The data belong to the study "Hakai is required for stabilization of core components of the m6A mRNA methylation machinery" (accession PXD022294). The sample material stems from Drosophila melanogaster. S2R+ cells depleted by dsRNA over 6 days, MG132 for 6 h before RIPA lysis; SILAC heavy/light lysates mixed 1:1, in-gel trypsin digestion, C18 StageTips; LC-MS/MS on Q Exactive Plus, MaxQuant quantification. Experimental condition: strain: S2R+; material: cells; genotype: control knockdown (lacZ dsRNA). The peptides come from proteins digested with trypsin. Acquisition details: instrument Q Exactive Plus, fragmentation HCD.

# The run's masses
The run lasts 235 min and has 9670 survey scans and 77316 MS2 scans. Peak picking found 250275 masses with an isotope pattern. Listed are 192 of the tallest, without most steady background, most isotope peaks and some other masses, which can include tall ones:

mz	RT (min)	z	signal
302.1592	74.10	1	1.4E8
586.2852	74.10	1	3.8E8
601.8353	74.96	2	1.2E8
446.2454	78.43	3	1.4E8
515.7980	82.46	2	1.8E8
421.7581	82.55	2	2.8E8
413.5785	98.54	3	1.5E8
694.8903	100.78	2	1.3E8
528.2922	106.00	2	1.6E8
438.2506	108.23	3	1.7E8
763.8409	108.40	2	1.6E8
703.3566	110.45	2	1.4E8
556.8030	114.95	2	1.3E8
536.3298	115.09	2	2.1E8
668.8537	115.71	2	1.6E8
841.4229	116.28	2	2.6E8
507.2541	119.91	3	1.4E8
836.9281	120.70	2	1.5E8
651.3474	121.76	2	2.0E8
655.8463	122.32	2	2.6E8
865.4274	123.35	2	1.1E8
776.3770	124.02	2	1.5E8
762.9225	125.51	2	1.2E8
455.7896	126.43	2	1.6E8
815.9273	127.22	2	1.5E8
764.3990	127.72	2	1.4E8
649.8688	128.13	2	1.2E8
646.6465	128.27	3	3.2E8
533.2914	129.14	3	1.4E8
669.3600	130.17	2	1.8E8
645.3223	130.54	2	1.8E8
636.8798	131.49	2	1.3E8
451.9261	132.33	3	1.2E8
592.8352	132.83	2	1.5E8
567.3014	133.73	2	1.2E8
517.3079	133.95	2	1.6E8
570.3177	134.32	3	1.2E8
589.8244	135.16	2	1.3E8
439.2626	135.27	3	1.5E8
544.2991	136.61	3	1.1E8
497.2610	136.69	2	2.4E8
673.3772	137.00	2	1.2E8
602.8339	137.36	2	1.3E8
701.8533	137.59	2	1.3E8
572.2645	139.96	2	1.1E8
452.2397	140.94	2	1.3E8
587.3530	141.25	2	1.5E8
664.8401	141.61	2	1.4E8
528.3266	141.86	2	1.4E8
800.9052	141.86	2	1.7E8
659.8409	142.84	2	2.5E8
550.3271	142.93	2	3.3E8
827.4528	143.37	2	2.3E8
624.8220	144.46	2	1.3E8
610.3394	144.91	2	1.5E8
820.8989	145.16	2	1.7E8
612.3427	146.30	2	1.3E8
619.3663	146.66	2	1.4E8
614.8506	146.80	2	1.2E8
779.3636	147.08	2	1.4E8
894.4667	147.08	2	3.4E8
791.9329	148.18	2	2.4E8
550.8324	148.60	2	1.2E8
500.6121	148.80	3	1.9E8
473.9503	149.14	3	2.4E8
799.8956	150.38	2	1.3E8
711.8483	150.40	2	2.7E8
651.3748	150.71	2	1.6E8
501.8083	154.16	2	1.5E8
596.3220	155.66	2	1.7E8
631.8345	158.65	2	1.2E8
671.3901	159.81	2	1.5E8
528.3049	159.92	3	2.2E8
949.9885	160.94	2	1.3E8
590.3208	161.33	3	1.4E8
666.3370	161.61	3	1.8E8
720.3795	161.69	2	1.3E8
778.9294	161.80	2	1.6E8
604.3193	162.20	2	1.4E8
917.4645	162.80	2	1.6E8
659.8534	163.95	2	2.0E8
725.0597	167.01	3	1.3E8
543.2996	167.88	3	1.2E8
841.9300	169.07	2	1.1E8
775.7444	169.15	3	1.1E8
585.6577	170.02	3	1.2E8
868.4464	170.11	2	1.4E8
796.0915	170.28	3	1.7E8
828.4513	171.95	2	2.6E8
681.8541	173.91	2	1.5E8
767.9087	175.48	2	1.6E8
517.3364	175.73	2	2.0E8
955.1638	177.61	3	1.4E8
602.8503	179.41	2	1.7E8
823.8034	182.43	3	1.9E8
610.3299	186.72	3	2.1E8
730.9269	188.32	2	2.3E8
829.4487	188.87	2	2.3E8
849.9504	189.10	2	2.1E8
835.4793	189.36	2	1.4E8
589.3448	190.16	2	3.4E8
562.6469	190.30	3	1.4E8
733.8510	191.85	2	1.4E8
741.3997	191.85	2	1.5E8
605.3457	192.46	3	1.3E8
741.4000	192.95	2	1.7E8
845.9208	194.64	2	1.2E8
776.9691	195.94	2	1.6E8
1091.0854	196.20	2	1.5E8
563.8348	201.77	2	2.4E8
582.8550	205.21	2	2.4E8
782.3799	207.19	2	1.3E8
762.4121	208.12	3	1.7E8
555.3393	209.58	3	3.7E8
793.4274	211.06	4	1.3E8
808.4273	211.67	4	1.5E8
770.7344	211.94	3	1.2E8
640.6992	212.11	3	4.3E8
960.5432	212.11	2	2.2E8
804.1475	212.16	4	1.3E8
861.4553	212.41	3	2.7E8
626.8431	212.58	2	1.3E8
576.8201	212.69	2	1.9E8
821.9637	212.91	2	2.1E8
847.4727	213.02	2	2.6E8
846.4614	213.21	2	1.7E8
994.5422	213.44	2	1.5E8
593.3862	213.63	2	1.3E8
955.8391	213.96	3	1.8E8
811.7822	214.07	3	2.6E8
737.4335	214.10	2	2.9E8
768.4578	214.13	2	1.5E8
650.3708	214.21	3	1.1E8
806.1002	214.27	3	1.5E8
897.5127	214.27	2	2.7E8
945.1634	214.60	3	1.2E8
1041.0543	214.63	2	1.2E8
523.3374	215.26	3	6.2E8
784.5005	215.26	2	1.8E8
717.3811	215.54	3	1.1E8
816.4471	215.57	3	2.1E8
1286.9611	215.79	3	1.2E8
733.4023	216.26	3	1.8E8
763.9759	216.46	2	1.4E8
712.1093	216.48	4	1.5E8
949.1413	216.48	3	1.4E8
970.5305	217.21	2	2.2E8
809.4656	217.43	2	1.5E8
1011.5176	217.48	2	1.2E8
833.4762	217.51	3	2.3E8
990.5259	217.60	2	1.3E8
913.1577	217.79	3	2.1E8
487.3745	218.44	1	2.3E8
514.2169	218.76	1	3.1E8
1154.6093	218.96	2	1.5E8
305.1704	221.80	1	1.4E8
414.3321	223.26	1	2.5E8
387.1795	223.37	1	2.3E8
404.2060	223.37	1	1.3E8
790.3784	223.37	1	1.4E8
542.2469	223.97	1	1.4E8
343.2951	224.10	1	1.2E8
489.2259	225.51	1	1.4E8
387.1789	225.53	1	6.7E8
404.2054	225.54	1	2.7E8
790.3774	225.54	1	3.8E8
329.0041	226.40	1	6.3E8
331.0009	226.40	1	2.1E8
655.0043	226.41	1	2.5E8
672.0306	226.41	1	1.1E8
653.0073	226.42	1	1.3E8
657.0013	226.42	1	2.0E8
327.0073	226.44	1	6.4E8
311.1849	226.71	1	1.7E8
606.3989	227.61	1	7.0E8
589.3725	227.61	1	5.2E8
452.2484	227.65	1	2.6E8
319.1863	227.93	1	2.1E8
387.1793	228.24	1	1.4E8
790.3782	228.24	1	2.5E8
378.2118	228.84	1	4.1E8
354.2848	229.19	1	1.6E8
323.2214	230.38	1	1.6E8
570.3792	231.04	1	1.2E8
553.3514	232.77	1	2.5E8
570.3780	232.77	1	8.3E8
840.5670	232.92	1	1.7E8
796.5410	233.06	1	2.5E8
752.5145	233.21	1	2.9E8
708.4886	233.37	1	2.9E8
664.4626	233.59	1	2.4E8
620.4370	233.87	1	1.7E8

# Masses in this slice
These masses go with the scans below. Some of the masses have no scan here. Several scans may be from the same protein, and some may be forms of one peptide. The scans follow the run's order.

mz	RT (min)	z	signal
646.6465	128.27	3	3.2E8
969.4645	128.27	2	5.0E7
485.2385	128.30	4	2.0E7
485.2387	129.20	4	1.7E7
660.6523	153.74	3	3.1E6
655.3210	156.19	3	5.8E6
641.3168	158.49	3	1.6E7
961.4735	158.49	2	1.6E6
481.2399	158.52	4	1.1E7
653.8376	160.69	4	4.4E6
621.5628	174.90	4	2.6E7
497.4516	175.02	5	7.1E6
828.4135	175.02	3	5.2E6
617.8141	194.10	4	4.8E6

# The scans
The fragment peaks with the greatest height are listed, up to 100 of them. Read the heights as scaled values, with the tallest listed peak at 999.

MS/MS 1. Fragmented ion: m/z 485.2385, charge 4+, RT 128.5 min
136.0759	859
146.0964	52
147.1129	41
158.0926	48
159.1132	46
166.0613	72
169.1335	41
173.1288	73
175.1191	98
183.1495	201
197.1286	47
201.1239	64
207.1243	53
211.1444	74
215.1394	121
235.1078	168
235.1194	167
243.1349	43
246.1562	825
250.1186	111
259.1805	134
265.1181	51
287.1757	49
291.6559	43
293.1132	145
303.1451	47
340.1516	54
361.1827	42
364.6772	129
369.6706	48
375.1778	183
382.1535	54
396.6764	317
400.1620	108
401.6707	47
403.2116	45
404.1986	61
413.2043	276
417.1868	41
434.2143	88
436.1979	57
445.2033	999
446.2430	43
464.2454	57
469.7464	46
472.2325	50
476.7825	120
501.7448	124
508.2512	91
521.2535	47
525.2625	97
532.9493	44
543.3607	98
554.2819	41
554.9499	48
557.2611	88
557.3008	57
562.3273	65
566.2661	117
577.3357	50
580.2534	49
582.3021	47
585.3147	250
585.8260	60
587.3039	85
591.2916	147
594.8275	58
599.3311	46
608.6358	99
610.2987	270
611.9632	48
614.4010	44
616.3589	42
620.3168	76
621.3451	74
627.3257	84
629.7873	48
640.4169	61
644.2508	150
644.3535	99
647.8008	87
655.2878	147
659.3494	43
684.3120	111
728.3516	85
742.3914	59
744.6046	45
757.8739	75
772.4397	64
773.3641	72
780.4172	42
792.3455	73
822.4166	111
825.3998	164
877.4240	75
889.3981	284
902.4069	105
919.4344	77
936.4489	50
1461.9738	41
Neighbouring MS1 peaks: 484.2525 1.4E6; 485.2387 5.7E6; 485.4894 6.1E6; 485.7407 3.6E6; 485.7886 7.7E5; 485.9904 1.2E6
Best hit: NYRPLYEIPHM(ox)FDAR, probability 99%
From: Staphylococcal nuclease domain-containing protein 1 (Tudor-SN, Q9W0S7)
Interpreted peaks:
175.1191 → y1
246.1562 → y2
361.1827 → y3
508.2512 → y4
655.2878 → y5
792.3455 → y6
396.6764 → y6^2
889.3981 → y7
445.2033 → y7^2
501.7448 → y8^2
566.2661 → y9^2
647.8008 → y10^2
554.2819 → y13^3
608.6358 → y14^3
434.2143 → b3
644.3535 → b5
936.4489 → b7
158.0926 → y1-NH3
591.2916 → y5-CH4SO
728.3516 → y6-CH4SO
364.6772 → y6-CH4SO^2
825.3998 → y7-CH4SO
413.2043 → y7-CH4SO^2
436.1979 → y7-H2O^2
469.7464 → y8-CH4SO^2
557.2611 → y9-H2O^2
417.1868 → b3-NH3
627.3257 → b5-NH3
919.4344 → b7-NH3
250.1186 → a2
616.3589 → a5
183.1495 → internal PL-CO
207.1243 → internal PH-CO
211.1444 → internal PL
215.1394 → internal EI-CO
235.1194 → internal PH
243.1349 → internal EI
265.1181 → internal YE-CO
293.1132 → internal YE
382.1535 → internal PHM(ox)
644.2508 → internal PHM(ox)FD
136.0759 → immonium Y

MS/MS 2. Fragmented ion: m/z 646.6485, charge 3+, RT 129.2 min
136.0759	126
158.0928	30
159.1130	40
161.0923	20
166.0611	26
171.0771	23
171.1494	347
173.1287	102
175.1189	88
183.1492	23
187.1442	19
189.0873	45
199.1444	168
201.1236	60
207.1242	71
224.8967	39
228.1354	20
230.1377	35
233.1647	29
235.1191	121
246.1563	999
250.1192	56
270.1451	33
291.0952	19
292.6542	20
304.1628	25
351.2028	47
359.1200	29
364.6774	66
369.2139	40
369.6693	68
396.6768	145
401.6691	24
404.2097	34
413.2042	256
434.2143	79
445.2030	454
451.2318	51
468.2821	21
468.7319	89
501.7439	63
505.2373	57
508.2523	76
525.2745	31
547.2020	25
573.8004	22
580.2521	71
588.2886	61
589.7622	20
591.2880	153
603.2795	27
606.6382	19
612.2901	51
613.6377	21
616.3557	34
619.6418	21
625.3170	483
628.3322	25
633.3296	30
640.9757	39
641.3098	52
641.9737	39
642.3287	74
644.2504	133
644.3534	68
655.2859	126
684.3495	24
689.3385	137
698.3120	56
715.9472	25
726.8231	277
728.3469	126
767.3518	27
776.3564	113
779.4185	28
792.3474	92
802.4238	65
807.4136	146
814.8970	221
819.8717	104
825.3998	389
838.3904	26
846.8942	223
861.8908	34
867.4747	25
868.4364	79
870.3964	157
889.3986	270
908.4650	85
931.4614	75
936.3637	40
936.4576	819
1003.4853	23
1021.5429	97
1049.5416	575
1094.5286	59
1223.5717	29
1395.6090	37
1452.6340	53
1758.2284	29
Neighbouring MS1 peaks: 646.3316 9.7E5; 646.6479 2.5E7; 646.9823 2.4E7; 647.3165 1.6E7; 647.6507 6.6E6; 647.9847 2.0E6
Same neutral mass as scan 1, in a different charge state. Recurring here: scan 1's y2, y4, y5, y6, y6^2, y7, y7^2 and y8^2.
Best hit: NYRPLYEIPHM(ox)FDAR, probability 99%
From: Staphylococcal nuclease domain-containing protein 1 (Tudor-SN, Q9W0S7)
Interpreted peaks:
175.1189 → y1
246.1563 → y2
508.2523 → y4
655.2859 → y5
792.3474 → y6
396.6768 → y6^2
889.3986 → y7
445.2030 → y7^2
501.7439 → y8^2
434.2143 → b3
644.3534 → b5
807.4136 → b6
404.2097 → b6^2
936.4576 → b7
468.7319 → b7^2
1049.5416 → b8
525.2745 → b8^2
573.8004 → b9^2
642.3287 → b10^2
846.8942 → b13^2
158.0928 → y1-NH3
591.2880 → y5-CH4SO
728.3469 → y6-CH4SO
364.6774 → y6-CH4SO^2
825.3998 → y7-CH4SO
413.2042 → y7-CH4SO^2
633.3296 → b10-H2O^2
250.1192 → a2
616.3557 → a5
779.4185 → a6
908.4650 → a7
1021.5429 → a8
625.3170 → p-CH4SO^3
640.9757 → p-NH3^3
207.1242 → internal PH-CO
235.1191 → internal PH
644.2504 → internal PHM(ox)FD
136.0759 → immonium Y
641.3098 → p-NH3^3 isotope

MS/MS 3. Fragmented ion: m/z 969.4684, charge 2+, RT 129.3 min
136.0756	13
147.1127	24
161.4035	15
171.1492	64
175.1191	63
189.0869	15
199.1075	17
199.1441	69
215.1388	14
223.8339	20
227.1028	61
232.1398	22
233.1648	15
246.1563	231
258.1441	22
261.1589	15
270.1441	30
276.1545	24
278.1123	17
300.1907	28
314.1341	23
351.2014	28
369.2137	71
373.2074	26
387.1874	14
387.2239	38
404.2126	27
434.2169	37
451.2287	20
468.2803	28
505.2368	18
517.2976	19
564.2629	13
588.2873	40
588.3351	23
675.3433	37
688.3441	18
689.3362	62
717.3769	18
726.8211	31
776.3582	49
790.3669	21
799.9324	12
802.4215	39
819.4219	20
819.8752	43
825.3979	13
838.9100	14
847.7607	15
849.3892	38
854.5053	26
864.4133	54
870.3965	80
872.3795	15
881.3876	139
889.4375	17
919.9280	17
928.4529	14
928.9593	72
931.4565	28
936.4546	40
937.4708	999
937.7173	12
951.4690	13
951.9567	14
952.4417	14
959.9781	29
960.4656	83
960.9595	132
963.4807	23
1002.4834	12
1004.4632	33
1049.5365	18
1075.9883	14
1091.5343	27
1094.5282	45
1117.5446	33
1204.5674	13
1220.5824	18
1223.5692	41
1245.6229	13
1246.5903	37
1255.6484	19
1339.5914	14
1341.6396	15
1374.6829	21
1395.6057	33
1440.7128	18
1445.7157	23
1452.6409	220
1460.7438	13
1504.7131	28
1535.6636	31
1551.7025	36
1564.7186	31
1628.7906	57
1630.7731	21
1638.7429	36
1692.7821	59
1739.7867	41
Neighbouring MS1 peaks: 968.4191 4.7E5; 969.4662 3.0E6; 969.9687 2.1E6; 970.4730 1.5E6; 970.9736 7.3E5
Same neutral mass as scan 2, in a different charge state and at about the same time. Shared peaks include that scan's b3, b7, b8, y1 and y2.
Best hit: NYRPLYEIPHM(ox)FDAR, probability 90%
From: Staphylococcal nuclease domain-containing protein 1 (Tudor-SN, Q9W0S7)
Interpreted peaks:
175.1191 → y1
246.1563 → y2
1002.4834 → y8
1504.7131 → y12
278.1123 → b2
434.2169 → b3
936.4546 → b7
1049.5365 → b8
1692.7821 → b13
825.3979 → y7-CH4SO
872.3795 → y7-NH3
1628.7906 → b13-CH4SO
937.4708 → p-CH4SO^2
960.4656 → p-H2O^2
960.9595 → p-NH3^2
136.0756 → immonium Y

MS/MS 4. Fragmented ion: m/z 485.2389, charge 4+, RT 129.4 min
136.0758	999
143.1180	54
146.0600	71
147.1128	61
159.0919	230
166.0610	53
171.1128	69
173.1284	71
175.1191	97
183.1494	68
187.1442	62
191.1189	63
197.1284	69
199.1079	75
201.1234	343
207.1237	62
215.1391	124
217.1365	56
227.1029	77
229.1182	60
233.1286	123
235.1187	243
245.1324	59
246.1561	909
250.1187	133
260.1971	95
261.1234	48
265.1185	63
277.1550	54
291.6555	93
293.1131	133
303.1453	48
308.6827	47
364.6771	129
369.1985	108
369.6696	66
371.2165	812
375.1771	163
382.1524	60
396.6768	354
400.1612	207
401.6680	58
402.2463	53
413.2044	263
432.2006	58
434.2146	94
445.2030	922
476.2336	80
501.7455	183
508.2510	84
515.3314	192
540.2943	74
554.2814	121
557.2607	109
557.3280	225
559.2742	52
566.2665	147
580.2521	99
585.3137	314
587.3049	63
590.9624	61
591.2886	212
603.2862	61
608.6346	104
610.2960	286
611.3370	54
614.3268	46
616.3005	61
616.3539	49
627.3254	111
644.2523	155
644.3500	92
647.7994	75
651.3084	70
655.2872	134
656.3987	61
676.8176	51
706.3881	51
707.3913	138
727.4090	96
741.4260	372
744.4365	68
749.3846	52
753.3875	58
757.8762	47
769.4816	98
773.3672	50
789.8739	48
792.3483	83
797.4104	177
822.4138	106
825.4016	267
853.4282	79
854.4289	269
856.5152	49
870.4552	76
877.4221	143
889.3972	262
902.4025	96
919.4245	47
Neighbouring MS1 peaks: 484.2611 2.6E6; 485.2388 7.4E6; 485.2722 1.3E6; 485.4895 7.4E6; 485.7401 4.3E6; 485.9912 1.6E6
The same precursor as scan 1. Shared peaks include that scan's y6^2, y7, y7^2, y8^2, y9^2, y10^2, y13^3 and y14^3.
Best hit: NYRPLYEIPHM(ox)FDAR, probability 99%
From: Staphylococcal nuclease domain-containing protein 1 (Tudor-SN, Q9W0S7)
Interpreted peaks:
175.1191 → y1
246.1561 → y2
508.2510 → y4
655.2872 → y5
792.3483 → y6
396.6768 → y6^2
889.3972 → y7
445.2030 → y7^2
501.7455 → y8^2
566.2665 → y9^2
647.7994 → y10^2
432.2006 → y10^3
554.2814 → y13^3
608.6346 → y14^3
434.2146 → b3
644.3500 → b5
591.2886 → y5-CH4SO
364.6771 → y6-CH4SO^2
825.4016 → y7-CH4SO
413.2044 → y7-CH4SO^2
557.2607 → y9-H2O^2
627.3254 → b5-NH3
919.4245 → b7-NH3
250.1187 → a2
616.3539 → a5
382.1524 → internal PHM(ox)
644.2523 → internal PHM(ox)FD
136.0758 → immonium Y

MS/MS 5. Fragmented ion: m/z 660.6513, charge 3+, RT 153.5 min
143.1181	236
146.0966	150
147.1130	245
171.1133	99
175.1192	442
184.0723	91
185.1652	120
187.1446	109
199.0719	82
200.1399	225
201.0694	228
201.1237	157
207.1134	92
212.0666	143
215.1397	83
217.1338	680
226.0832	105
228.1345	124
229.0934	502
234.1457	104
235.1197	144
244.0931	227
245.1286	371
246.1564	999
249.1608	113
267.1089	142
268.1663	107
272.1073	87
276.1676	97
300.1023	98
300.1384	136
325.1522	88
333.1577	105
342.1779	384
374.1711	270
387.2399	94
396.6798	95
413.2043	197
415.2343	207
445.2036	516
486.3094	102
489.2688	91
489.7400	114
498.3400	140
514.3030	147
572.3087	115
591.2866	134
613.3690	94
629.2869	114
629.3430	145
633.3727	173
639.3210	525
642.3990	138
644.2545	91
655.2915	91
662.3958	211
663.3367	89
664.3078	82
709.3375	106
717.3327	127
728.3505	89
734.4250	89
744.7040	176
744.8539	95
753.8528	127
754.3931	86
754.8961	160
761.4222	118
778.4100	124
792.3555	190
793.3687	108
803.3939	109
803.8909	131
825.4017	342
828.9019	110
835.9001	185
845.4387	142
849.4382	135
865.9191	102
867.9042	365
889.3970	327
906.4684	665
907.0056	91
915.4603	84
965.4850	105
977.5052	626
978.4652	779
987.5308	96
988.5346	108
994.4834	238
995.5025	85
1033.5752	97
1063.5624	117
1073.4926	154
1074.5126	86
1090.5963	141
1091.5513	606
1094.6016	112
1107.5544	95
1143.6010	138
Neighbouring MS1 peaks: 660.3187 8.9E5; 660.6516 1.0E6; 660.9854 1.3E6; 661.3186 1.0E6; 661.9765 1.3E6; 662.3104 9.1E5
Best hit: (ac)-NYRPLYEIPHM(ox)FDAR, probability 30%
From: Staphylococcal nuclease domain-containing protein 1 (Tudor-SN, Q9W0S7), if the peptide is right
Interpreted peaks:
175.1192 → y1
246.1564 → y2
655.2915 → y5
792.3555 → y6
396.6798 → y6^2
889.3970 → y7
445.2036 → y7^2
849.4382 → b6
978.4652 → b7
489.7400 → b7^2
1091.5513 → b8
663.3367 → b10^2
867.9042 → b13^2
591.2866 → y5-CH4SO
825.4017 → y7-CH4SO
413.2043 → y7-CH4SO^2
1074.5126 → b8-NH3
728.3505 → b11-NH3^2
1063.5624 → a8
639.3210 → p-CH4SO^3
644.2545 → internal PHM(ox)FD

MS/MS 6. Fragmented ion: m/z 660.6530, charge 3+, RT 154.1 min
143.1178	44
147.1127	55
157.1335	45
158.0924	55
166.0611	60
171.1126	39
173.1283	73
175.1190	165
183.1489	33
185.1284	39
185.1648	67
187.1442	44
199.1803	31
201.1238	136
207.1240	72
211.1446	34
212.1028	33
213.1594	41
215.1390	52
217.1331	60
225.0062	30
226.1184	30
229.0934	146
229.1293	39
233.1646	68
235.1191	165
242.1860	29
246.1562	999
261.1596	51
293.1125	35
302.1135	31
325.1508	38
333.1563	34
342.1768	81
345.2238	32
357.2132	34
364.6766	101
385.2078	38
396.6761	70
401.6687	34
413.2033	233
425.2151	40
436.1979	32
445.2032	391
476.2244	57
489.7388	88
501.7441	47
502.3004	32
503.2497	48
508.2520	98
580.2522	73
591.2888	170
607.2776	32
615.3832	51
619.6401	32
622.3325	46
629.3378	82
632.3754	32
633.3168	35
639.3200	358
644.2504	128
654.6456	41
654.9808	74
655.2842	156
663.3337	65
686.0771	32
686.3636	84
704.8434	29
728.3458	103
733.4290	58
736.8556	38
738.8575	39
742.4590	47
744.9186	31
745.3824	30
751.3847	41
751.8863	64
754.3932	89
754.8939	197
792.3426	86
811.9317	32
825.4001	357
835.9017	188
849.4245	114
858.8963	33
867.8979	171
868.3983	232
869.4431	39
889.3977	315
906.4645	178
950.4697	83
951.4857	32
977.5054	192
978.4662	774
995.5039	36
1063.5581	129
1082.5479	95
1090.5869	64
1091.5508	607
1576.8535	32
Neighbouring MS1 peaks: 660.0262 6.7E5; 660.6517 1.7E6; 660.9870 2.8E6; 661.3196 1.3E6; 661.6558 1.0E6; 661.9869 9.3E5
Against scan 4, the neutral mass is about 42.01 Da heavier. Recurring here: scan 4's y2, y4, y5, y6, y6^2, y7, y7^2 and y8^2. Shifted by that mass: scan 4's b3 to 476.2244, b5 to 686.3636.
Best hit: (ac)-NYRPLYEIPHM(ox)FDAR, probability 50%
From: Staphylococcal nuclease domain-containing protein 1 (Tudor-SN, Q9W0S7), if the peptide is right
Interpreted peaks:
175.1190 → y1
246.1562 → y2
508.2520 → y4
655.2842 → y5
792.3426 → y6
396.6761 → y6^2
889.3977 → y7
445.2032 → y7^2
501.7441 → y8^2
476.2244 → b3
686.3636 → b5
849.4245 → b6
425.2151 → b6^2
978.4662 → b7
489.7388 → b7^2
1091.5508 → b8
663.3337 → b10^2
736.8556 → b11^2
867.8979 → b13^2
158.0924 → y1-NH3
229.1293 → y2-NH3
591.2888 → y5-CH4SO
364.6766 → y6-CH4SO^2
825.4001 → y7-CH4SO
413.2033 → y7-CH4SO^2
436.1979 → y7-H2O^2
302.1135 → b2-H2O
728.3458 → b11-NH3^2
858.8963 → b13-H2O^2
950.4697 → a7
1063.5581 → a8
639.3200 → p-CH4SO^3
654.6456 → p-H2O^3
654.9808 → p-NH3^3
183.1489 → internal PL-CO
207.1240 → internal PH-CO
211.1446 → internal PL
235.1191 → internal PH
293.1125 → internal YE
503.2497 → internal PLYE
644.2504 → internal PHM(ox)FD
868.3983 → b13^2 isotope

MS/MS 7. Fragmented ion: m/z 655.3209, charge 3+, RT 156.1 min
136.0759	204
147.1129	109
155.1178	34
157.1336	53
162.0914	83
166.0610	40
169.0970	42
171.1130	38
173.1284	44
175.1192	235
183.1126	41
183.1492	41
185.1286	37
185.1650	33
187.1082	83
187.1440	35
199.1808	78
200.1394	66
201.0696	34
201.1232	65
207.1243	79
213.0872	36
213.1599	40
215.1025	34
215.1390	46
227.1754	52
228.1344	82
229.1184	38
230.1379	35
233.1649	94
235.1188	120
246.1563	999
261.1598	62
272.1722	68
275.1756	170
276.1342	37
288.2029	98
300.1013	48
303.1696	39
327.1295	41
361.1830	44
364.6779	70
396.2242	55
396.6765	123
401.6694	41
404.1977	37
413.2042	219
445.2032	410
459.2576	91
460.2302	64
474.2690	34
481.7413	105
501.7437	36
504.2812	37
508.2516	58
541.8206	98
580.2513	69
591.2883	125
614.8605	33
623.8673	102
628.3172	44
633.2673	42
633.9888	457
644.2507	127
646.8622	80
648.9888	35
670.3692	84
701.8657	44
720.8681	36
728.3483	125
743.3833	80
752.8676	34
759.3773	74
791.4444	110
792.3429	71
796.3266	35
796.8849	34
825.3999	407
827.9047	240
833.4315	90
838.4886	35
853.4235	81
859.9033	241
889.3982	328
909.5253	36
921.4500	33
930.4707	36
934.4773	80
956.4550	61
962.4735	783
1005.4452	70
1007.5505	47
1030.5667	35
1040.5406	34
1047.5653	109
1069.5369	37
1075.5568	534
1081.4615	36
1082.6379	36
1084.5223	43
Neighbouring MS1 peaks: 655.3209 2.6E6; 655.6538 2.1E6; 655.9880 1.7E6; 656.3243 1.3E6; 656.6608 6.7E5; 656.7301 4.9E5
Best hit: (+26)-NYRPLYEIPHM(ox)FDAR, probability 45%
From: Staphylococcal nuclease domain-containing protein 1 (Tudor-SN, Q9W0S7), if the peptide is right
Interpreted peaks:
175.1192 → y1
246.1563 → y2
361.1830 → y3
508.2516 → y4
792.3429 → y6
396.6765 → y6^2
889.3982 → y7
445.2032 → y7^2
501.7437 → y8^2
752.8676 → y12^2
460.2302 → b3
670.3692 → b5
833.4315 → b6
962.4735 → b7
481.7413 → b7^2
1075.5568 → b8
859.9033 → b13^2
591.2883 → y5-CH4SO
728.3483 → y6-CH4SO
364.6779 → y6-CH4SO^2
825.3999 → y7-CH4SO
413.2042 → y7-CH4SO^2
720.8681 → y12-CH4SO^2
276.1342 → a2
934.4773 → a7
1047.5653 → a8
633.9888 → p-CH4SO^3
207.1243 → internal PH-CO
235.1188 → internal PH
644.2507 → internal PHM(ox)FD
136.0759 → immonium Y

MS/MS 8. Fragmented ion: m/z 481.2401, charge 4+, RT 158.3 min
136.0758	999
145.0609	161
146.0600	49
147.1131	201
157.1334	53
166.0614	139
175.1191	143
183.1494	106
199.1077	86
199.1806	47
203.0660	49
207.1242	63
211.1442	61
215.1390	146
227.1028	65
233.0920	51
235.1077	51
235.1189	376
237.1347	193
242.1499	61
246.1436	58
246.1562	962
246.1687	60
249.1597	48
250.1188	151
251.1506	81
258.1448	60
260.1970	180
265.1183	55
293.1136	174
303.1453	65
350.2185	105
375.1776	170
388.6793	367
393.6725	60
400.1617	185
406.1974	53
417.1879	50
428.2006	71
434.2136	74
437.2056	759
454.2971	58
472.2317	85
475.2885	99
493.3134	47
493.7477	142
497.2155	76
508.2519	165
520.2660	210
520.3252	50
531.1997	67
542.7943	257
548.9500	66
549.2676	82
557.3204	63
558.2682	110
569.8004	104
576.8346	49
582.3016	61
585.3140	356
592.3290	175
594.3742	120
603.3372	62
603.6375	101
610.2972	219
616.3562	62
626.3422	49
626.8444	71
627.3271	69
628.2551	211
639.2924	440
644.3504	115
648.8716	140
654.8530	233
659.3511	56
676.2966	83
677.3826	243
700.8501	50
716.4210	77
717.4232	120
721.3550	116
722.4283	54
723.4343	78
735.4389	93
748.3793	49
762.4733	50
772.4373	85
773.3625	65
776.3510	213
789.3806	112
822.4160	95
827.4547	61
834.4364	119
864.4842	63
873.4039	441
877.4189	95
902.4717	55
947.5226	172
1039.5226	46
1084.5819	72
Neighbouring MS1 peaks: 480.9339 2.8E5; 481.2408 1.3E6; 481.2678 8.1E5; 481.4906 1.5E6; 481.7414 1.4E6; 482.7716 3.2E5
Compared with scan 3, the neutral mass is about 15.99 Da lighter. Recurring here: scan 3's b3, y1 and y2.
Best hit: NYRPLYEIPHMFDAR, probability 99%
From: Staphylococcal nuclease domain-containing protein 1 (Tudor-SN, Q9W0S7)
Interpreted peaks:
175.1191 → y1
246.1562 → y2
508.2519 → y4
639.2924 → y5
776.3510 → y6
388.6793 → y6^2
873.4039 → y7
437.2056 → y7^2
493.7477 → y8^2
558.2682 → y9^2
548.9500 → y13^3
434.2136 → b3
644.3504 → b5
472.2317 → b11^3
428.2006 → y7-H2O^2
549.2676 → y9-H2O^2
417.1879 → b3-NH3
626.3422 → b5-H2O
627.3271 → b5-NH3
250.1188 → a2
616.3562 → a5
183.1494 → internal PL-CO
207.1242 → internal PH-CO
211.1442 → internal PL
235.1189 → internal PH
265.1183 → internal YE-CO
293.1136 → internal YE
406.1974 → internal LYE
531.1997 → internal HMFD
628.2551 → internal PHMFD
136.0758 → immonium Y
Another precursor seems to contribute: NRPILQLDLDLK, 3+, precursor 479.95. Ions: y1 147.1131, y2 260.1970, b5 594.3742, y5 603.3372, y6 716.4210, b6 722.4283

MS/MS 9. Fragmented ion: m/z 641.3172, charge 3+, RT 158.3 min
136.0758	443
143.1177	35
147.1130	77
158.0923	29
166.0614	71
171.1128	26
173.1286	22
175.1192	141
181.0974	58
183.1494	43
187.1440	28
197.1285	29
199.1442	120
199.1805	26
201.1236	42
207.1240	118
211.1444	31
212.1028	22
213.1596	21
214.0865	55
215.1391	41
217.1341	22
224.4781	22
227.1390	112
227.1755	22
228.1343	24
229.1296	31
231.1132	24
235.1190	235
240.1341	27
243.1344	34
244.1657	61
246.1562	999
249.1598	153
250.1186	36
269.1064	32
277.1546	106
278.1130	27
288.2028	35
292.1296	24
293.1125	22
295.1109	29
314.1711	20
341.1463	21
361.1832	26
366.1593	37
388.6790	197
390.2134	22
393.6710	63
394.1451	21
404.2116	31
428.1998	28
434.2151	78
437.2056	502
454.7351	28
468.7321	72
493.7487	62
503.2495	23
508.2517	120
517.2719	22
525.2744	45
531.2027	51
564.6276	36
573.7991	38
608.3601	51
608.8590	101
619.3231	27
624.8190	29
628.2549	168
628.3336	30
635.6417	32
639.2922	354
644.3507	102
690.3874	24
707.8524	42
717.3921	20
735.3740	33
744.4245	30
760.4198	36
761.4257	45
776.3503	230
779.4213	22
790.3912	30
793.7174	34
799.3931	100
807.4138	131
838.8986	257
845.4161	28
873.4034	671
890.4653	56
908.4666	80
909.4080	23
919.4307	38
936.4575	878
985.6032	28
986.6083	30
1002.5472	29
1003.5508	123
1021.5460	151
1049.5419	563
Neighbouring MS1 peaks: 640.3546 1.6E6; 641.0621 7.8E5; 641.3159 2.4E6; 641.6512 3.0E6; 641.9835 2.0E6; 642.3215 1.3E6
The same neutral mass as scan 8, at another charge and at about the same time. Shared peaks include scan 8's y2, y4, y5, y6, y6^2, y7, y7^2 and y8^2.
Best hit: NYRPLYEIPHMFDAR, probability 99%
From: Staphylococcal nuclease domain-containing protein 1 (Tudor-SN, Q9W0S7)
Interpreted peaks:
175.1192 → y1
246.1562 → y2
361.1832 → y3
181.0974 → y3^2
508.2517 → y4
639.2922 → y5
776.3503 → y6
388.6790 → y6^2
873.4034 → y7
437.2056 → y7^2
493.7487 → y8^2
278.1130 → b2
434.2151 → b3
644.3507 → b5
807.4138 → b6
404.2116 → b6^2
936.4575 → b7
468.7321 → b7^2
1049.5419 → b8
525.2744 → b8^2
573.7991 → b9^2
707.8524 → b11^2
838.8986 → b13^2
158.0923 → y1-NH3
229.1296 → y2-NH3
428.1998 → y7-H2O^2
790.3912 → b6-NH3
919.4307 → b7-NH3
250.1186 → a2
779.4213 → a6
908.4666 → a7
1021.5460 → a8
635.6417 → p-NH3^3
183.1494 → internal PL-CO
207.1240 → internal PH-CO
211.1444 → internal PL
215.1391 → internal EI-CO
235.1190 → internal PH
243.1344 → internal EI
249.1598 → internal LY-CO
269.1064 → internal HM
277.1546 → internal LY
293.1125 → internal YE
366.1593 → internal PHM
394.1451 → internal MFD
503.2495 → internal PLYE
531.2027 → internal HMFD
628.2549 → internal PHMFD
136.0758 → immonium Y

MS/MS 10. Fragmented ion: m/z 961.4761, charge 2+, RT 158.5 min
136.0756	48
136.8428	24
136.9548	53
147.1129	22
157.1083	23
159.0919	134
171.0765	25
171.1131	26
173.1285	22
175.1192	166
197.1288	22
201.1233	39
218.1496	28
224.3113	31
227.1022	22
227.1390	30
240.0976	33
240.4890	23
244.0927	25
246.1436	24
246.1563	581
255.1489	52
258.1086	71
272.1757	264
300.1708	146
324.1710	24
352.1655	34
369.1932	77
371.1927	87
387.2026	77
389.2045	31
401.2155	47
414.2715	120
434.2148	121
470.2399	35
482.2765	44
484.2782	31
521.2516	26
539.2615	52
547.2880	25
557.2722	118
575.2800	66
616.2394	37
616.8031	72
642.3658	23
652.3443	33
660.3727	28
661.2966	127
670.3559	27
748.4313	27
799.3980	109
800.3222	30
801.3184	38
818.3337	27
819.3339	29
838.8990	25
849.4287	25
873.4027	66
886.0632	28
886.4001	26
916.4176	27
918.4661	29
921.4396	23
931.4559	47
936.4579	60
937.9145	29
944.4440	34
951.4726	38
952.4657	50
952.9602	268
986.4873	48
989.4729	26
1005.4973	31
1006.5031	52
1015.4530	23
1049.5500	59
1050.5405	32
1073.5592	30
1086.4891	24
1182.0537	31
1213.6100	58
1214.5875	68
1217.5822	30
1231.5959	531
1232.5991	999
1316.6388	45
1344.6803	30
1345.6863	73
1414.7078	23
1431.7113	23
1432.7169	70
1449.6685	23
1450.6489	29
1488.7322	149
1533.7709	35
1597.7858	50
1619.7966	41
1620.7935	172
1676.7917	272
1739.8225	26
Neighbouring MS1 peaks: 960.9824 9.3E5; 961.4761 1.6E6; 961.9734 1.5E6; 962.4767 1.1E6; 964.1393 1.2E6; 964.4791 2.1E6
Same neutral mass as scan 8, at another charge and at about the same time. Recurring here: that scan's b3, y1, y2 and y7.
Best hit: NYRPLYEIPHMFDAR, probability 90%
From: Staphylococcal nuclease domain-containing protein 1 (Tudor-SN, Q9W0S7)
Interpreted peaks:
175.1192 → y1
246.1563 → y2
873.4027 → y7
986.4873 → y8
1488.7322 → y12
434.2148 → b3
936.4579 → b7
1049.5500 → b8
1414.7078 → b11
1676.7917 → b13
838.8990 → b13^2
157.1083 → y1-H2O
952.4657 → p-H2O^2
952.9602 → p-NH3^2
136.0756 → immonium Y

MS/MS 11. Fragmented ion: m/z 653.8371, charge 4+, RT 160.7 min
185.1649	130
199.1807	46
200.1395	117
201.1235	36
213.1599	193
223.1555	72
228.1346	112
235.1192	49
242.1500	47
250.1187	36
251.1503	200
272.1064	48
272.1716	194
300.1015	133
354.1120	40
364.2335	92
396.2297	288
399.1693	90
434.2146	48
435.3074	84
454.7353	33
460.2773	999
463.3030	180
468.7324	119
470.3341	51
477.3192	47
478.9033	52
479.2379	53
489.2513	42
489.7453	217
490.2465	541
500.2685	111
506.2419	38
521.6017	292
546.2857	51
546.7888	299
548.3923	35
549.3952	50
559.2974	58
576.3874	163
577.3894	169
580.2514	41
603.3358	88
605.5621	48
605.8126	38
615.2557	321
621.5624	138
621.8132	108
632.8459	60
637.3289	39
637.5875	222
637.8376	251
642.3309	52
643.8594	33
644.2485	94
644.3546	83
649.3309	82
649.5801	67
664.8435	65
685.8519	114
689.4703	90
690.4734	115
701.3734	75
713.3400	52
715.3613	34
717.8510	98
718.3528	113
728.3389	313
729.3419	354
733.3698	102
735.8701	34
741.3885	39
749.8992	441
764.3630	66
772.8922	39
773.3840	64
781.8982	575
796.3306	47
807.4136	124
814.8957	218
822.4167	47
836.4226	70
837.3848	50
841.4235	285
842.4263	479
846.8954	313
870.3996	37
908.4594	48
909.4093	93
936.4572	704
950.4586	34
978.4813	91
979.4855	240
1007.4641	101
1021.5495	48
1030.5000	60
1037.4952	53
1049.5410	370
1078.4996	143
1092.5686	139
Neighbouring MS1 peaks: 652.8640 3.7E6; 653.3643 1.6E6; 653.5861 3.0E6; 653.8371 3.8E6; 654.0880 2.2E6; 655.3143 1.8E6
Best hit: NYRPLYEIPHM(ox)FDAREFLRK as its M+1 isotope, probability 90%
From: Staphylococcal nuclease domain-containing protein 1 (Tudor-SN, Q9W0S7)
Interpreted peaks:
460.2773 → y7^2
664.8435 → y10^2
733.3698 → y11^2
489.2513 → y11^3
781.8982 → y12^2
521.6017 → y12^3
559.2974 → y13^3
434.2146 → b3
644.3546 → b5
807.4136 → b6
936.4572 → b7
468.7324 → b7^2
1049.5410 → b8
642.3309 → b10^2
846.8954 → b13^2
822.4167 → b19^3
200.1395 → y3-NH3^2
632.8459 → y10-CH4SO^2
701.3734 → y11-CH4SO^2
749.8992 → y12-CH4SO^2
772.8922 → y12-H2O^2
773.3840 → y12-NH3^2
250.1187 → a2
908.4594 → a7
1021.5495 → a8
637.5875 → p-CH4SO^4
649.3309 → p-NH3^4
644.2485 → internal PHM(ox)FD
637.8376 → p-CH4SO^4 isotope
649.5801 → p-NH3^4 isotope

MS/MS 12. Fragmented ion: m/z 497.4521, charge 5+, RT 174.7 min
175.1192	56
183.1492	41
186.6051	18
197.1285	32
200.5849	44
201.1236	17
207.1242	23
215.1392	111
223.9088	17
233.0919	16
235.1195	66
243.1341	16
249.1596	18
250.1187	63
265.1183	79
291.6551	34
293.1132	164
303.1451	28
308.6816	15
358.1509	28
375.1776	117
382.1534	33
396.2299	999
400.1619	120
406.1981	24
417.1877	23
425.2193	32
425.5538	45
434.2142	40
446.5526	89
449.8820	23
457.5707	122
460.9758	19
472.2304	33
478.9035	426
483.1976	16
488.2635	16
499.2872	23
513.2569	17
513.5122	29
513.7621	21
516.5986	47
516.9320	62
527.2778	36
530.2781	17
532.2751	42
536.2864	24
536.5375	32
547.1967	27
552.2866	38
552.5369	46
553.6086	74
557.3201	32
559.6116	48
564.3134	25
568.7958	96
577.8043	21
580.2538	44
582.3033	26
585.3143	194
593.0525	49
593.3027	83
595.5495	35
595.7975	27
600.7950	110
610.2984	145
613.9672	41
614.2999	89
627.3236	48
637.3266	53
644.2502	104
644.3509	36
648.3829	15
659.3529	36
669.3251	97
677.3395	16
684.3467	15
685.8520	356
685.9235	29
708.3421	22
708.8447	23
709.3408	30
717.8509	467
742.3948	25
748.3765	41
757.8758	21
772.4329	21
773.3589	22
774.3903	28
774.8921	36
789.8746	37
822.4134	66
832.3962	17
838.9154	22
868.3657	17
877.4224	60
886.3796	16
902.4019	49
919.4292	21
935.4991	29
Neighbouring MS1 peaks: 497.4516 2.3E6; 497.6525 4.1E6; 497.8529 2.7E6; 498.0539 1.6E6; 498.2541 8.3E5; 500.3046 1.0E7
Against scan 4, this peptide measures about 545.30 Da heavier. The peaks in common include scan 4's b3, b5 and y1. Moved by the same mass, divided by the ion's charge: that scan's y6^2 to 669.3251 (y10^2 here), y7^2 to 717.8509 (y11^2 here), y8^2 to 774.3903 (y12^2 here), y9^2 to 838.9154 (y13^2 here), y10^3 to 613.9672 (y14^3 here).
Best hit: NYRPLYEIPHM(ox)FDAREFLR, probability 99%
From: Staphylococcal nuclease domain-containing protein 1 (Tudor-SN, Q9W0S7)
Interpreted peaks:
175.1192 → y1
564.3134 → y4
396.2299 → y6^2
527.2778 → y8^2
600.7950 → y9^2
669.3251 → y10^2
446.5526 → y10^3
717.8509 → y11^2
478.9035 → y11^3
774.3903 → y12^2
516.5986 → y12^3
838.9154 → y13^2
559.6116 → y13^3
613.9672 → y14^3
434.2142 → b3
644.3509 → b5
568.7958 → y9-CH4SO^2
637.3266 → y10-CH4SO^2
685.8520 → y11-CH4SO^2
708.8447 → y11-H2O^2
709.3408 → y11-NH3^2
742.3948 → y12-CH4SO^2
417.1877 → b3-NH3
513.2569 → b4-H2O
627.3236 → b5-NH3
919.4292 → b7-NH3
250.1187 → a2
207.1242 → internal PH-CO
215.1392 → internal EI-CO
235.1195 → internal PH
243.1341 → internal EI
265.1183 → internal YE-CO
293.1132 → internal YE
382.1534 → internal PHM(ox)
406.1981 → internal LYE
547.1967 → internal HM(ox)FD
644.2502 → internal PHM(ox)FD
516.9320 → y12^3 isotope
614.2999 → y14^3 isotope
774.8921 → y12^2 isotope

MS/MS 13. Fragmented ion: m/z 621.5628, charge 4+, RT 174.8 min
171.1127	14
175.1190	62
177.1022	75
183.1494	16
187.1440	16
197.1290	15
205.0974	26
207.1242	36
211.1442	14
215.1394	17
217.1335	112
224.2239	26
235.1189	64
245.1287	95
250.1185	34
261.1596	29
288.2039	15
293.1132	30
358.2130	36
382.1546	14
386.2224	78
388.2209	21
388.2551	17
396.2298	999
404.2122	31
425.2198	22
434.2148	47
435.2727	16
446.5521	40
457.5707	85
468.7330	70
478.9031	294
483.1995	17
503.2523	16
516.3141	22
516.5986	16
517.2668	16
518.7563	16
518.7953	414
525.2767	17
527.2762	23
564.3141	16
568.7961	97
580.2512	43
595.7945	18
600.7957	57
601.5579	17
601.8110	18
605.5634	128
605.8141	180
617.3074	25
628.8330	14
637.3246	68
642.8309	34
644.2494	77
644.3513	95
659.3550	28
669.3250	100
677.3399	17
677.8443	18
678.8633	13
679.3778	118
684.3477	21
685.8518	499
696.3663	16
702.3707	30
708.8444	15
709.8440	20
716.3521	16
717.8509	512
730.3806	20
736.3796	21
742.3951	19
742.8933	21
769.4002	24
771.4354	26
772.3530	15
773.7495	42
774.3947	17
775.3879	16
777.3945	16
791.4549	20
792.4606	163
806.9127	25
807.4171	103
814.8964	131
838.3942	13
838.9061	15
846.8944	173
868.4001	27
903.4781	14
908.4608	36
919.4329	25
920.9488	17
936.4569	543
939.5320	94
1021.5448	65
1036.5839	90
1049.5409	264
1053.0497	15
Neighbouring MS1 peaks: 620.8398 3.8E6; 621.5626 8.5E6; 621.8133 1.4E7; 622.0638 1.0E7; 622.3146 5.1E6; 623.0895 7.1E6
Same neutral mass as scan 12, in a different charge state and at about the same time. Shared peaks include that scan's y8^2, y9^2, y10^2, y10^3, y11^2, y11^3, y12^2 and y12^3.
Best hit: NYRPLYEIPHM(ox)FDAREFLR, probability 99%
From: Staphylococcal nuclease domain-containing protein 1 (Tudor-SN, Q9W0S7)
Interpreted peaks:
175.1190 → y1
288.2039 → y2
435.2727 → y3
564.3141 → y4
791.4549 → y6
396.2298 → y6^2
527.2762 → y8^2
600.7957 → y9^2
669.3250 → y10^2
446.5521 → y10^3
717.8509 → y11^2
478.9031 → y11^3
774.3947 → y12^2
516.5986 → y12^3
434.2148 → b3
644.3513 → b5
807.4171 → b6
404.2122 → b6^2
936.4569 → b7
468.7330 → b7^2
1049.5409 → b8
525.2767 → b8^2
846.8944 → b13^2
568.7961 → y9-CH4SO^2
637.3246 → y10-CH4SO^2
685.8518 → y11-CH4SO^2
708.8444 → y11-H2O^2
742.3951 → y12-CH4SO^2
919.4329 → b7-NH3
250.1185 → a2
908.4608 → a7
1021.5448 → a8
605.5634 → p-CH4SO^4
617.3074 → p-NH3^4
183.1494 → internal PL-CO
207.1242 → internal PH-CO
211.1442 → internal PL
235.1189 → internal PH
261.1596 → internal FL
293.1132 → internal YE
382.1546 → internal PHM(ox)
503.2523 → internal PLYE
644.2494 → internal PHM(ox)FD
605.8141 → p-CH4SO^4 isotope
742.8933 → y12-CH4SO^2 isotope

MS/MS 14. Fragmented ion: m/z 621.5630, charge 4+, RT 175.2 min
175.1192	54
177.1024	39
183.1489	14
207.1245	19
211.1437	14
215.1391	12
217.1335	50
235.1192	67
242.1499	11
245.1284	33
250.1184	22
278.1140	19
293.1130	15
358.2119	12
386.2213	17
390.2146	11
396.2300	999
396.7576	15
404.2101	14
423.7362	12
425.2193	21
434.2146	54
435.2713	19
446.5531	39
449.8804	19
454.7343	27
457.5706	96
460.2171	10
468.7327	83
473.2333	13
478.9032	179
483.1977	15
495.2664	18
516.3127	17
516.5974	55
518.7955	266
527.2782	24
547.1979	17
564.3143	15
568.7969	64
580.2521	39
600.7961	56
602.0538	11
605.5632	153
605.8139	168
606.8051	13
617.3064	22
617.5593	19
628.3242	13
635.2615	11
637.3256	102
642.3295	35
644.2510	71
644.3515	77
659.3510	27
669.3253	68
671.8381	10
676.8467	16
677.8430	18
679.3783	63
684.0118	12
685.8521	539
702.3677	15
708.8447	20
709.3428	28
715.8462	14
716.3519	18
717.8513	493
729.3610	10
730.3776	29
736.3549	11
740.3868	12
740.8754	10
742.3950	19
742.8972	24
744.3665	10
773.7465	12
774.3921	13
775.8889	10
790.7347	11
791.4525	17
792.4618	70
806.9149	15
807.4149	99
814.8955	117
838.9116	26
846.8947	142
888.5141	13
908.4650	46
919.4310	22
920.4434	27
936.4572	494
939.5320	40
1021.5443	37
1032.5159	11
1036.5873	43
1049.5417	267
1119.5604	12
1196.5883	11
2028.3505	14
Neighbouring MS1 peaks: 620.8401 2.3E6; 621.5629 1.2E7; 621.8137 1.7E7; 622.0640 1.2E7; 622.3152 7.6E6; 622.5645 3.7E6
The same precursor as scan 13 and at about the same time. Recurring here: that scan's y8^2, y9^2, y10^2, y10^3, y11^2, y11^3, y12^2 and y12^3.
Best hit: NYRPLYEIPHM(ox)FDAREFLR, probability 99%
From: Staphylococcal nuclease domain-containing protein 1 (Tudor-SN, Q9W0S7)
Interpreted peaks:
175.1192 → y1
435.2713 → y3
564.3143 → y4
791.4525 → y6
396.2300 → y6^2
527.2782 → y8^2
600.7961 → y9^2
669.3253 → y10^2
446.5531 → y10^3
717.8513 → y11^2
478.9032 → y11^3
774.3921 → y12^2
516.5974 → y12^3
838.9116 → y13^2
920.4434 → y14^2
684.0118 → y16^3
278.1140 → b2
434.2146 → b3
644.3515 → b5
807.4149 → b6
404.2101 → b6^2
936.4572 → b7
468.7327 → b7^2
1049.5417 → b8
642.3295 → b10^2
715.8462 → b11^2
846.8947 → b13^2
568.7969 → y9-CH4SO^2
637.3256 → y10-CH4SO^2
685.8521 → y11-CH4SO^2
708.8447 → y11-H2O^2
709.3428 → y11-NH3^2
742.3950 → y12-CH4SO^2
806.9149 → y13-CH4SO^2
919.4310 → b7-NH3
460.2171 → b7-NH3^2
1032.5159 → b8-NH3
250.1184 → a2
908.4650 → a7
1021.5443 → a8
605.5632 → p-CH4SO^4
617.3064 → p-NH3^4
183.1489 → internal PL-CO
207.1245 → internal PH-CO
211.1437 → internal PL
235.1192 → internal PH
293.1130 → internal YE
547.1979 → internal HM(ox)FD
644.2510 → internal PHM(ox)FD
605.8139 → p-CH4SO^4 isotope
617.5593 → p-NH3^4 isotope
716.3519 → b11^2 isotope
742.8972 → y12-CH4SO^2 isotope

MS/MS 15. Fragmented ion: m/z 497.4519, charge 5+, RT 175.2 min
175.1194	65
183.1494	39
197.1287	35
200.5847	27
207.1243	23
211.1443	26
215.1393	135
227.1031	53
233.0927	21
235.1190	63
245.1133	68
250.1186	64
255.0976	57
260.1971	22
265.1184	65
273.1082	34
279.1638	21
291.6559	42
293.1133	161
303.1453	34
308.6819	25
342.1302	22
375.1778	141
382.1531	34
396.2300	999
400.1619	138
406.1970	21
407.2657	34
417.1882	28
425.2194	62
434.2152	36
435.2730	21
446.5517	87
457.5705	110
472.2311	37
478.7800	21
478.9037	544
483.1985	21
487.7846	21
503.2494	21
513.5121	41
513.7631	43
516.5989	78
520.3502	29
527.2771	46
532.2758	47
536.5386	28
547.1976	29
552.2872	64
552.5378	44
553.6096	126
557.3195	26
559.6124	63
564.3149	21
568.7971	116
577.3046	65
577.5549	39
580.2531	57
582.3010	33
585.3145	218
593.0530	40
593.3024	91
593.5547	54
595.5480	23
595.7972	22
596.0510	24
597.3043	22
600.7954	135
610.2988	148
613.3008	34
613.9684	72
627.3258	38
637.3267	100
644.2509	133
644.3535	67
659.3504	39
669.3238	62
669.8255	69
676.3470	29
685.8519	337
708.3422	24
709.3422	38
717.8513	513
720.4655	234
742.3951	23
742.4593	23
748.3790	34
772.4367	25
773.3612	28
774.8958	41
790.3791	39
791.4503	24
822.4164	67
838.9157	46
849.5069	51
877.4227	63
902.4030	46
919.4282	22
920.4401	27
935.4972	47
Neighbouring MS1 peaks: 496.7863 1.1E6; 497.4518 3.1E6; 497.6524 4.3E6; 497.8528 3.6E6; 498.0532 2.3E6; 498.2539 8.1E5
The same neutral mass as scan 14, in a different charge state and at about the same time. The peaks in common include that scan's y9^2, y10^2, y10^3, y11^2, y11^3, y12^3, y13^2 and y14^2.
Best hit: NYRPLYEIPHM(ox)FDAREFLR, probability 99%
From: Staphylococcal nuclease domain-containing protein 1 (Tudor-SN, Q9W0S7)
Interpreted peaks:
175.1194 → y1
435.2730 → y3
564.3149 → y4
791.4503 → y6
396.2300 → y6^2
527.2771 → y8^2
600.7954 → y9^2
669.3238 → y10^2
446.5517 → y10^3
717.8513 → y11^2
478.9037 → y11^3
516.5989 → y12^3
838.9157 → y13^2
559.6124 → y13^3
920.4401 → y14^2
613.9684 → y14^3
434.2152 → b3
644.3535 → b5
568.7971 → y9-CH4SO^2
637.3267 → y10-CH4SO^2
685.8519 → y11-CH4SO^2
709.3422 → y11-NH3^2
417.1882 → b3-NH3
627.3258 → b5-NH3
919.4282 → b7-NH3
250.1186 → a2
183.1494 → internal PL-CO
207.1243 → internal PH-CO
211.1443 → internal PL
235.1190 → internal PH
265.1184 → internal YE-CO
293.1133 → internal YE
382.1531 → internal PHM(ox)
406.1970 → internal LYE
503.2494 → internal PLYE
547.1976 → internal HM(ox)FD
644.2509 → internal PHM(ox)FD
669.8255 → y10^2 isotope

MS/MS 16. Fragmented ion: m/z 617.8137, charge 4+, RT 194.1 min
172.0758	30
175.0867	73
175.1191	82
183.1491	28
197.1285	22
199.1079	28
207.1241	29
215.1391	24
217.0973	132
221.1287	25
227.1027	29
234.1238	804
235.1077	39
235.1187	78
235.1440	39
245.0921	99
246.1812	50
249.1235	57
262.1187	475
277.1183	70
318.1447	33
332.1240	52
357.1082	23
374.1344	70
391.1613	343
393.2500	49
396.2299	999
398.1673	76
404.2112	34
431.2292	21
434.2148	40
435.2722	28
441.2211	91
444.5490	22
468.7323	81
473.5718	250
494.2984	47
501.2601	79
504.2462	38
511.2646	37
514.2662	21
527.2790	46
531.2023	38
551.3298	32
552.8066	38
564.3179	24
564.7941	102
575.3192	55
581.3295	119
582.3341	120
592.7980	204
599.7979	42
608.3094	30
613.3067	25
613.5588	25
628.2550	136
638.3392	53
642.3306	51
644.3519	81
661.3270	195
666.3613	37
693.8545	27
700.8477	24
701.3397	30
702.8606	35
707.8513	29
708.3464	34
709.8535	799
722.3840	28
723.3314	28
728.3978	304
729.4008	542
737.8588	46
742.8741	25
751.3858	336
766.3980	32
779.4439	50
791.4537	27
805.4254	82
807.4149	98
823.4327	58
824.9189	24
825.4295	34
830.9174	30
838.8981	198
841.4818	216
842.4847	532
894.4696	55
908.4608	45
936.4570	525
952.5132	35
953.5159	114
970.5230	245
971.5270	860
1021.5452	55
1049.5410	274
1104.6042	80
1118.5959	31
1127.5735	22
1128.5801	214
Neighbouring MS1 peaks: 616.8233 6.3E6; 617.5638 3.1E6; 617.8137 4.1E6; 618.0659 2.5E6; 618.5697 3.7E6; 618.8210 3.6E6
Best hit: NYRPLYEIPHMFDAREFLR as its M+1 isotope, probability 99%
From: Staphylococcal nuclease domain-containing protein 1 (Tudor-SN, Q9W0S7)
Interpreted peaks:
175.1191 → y1
435.2722 → y3
564.3179 → y4
791.4537 → y6
396.2299 → y6^2
527.2790 → y8^2
592.7980 → y9^2
661.3270 → y10^2
441.2211 → y10^3
709.8535 → y11^2
473.5718 → y11^3
766.3980 → y12^2
511.2646 → y12^3
830.9174 → y13^2
434.2148 → b3
644.3519 → b5
807.4149 → b6
404.2112 → b6^2
936.4570 → b7
468.7323 → b7^2
1049.5410 → b8
642.3306 → b10^2
707.8513 → b11^2
838.8981 → b13^2
700.8477 → y11-H2O^2
701.3397 → y11-NH3^2
1128.5801 → b9-H2O
564.7941 → b9-H2O^2
908.4608 → a7
1021.5452 → a8
613.3067 → p-NH3^4
531.2023 → internal HMFD
628.2550 → internal PHMFD
613.5588 → p-NH3^4 isotope
708.3464 → b11^2 isotope

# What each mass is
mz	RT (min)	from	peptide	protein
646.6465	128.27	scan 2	NYRPLYEIPHM(ox)FDAR	Tudor-SN
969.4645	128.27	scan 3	NYRPLYEIPHM(ox)FDAR	Tudor-SN
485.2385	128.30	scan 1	NYRPLYEIPHM(ox)FDAR	Tudor-SN
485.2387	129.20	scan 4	NYRPLYEIPHM(ox)FDAR	Tudor-SN
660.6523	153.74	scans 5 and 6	(ac)-NYRPLYEIPHM(ox)FDAR (uncertain)	Tudor-SN, if the peptide is right
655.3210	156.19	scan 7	(+26)-NYRPLYEIPHM(ox)FDAR (only a guess)	Tudor-SN, if the peptide is right
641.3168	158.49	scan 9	NYRPLYEIPHMFDAR	Tudor-SN
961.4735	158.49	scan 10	NYRPLYEIPHMFDAR	Tudor-SN
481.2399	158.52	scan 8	NYRPLYEIPHMFDAR	Tudor-SN
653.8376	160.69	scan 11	NYRPLYEIPHM(ox)FDAREFLRK as its M+1 isotope	Tudor-SN
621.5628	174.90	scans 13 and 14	NYRPLYEIPHM(ox)FDAREFLR	Tudor-SN
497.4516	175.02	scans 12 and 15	NYRPLYEIPHM(ox)FDAREFLR	Tudor-SN
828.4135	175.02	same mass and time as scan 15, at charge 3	NYRPLYEIPHM(ox)FDAREFLR	Tudor-SN
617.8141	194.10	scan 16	NYRPLYEIPHMFDAREFLR as its M+1 isotope	Tudor-SN

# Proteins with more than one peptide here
- Scans 1, 2, 3, 4, 8, 9, 10, 11, 12, 13, 14, 15 and 16: 3 peptides of Staphylococcal nuclease domain-containing protein 1 (Tudor-SN, Q9W0S7). These scans cover residues 404-423 of its 926 residues. Scans 5, 6 and 7 may belong here too.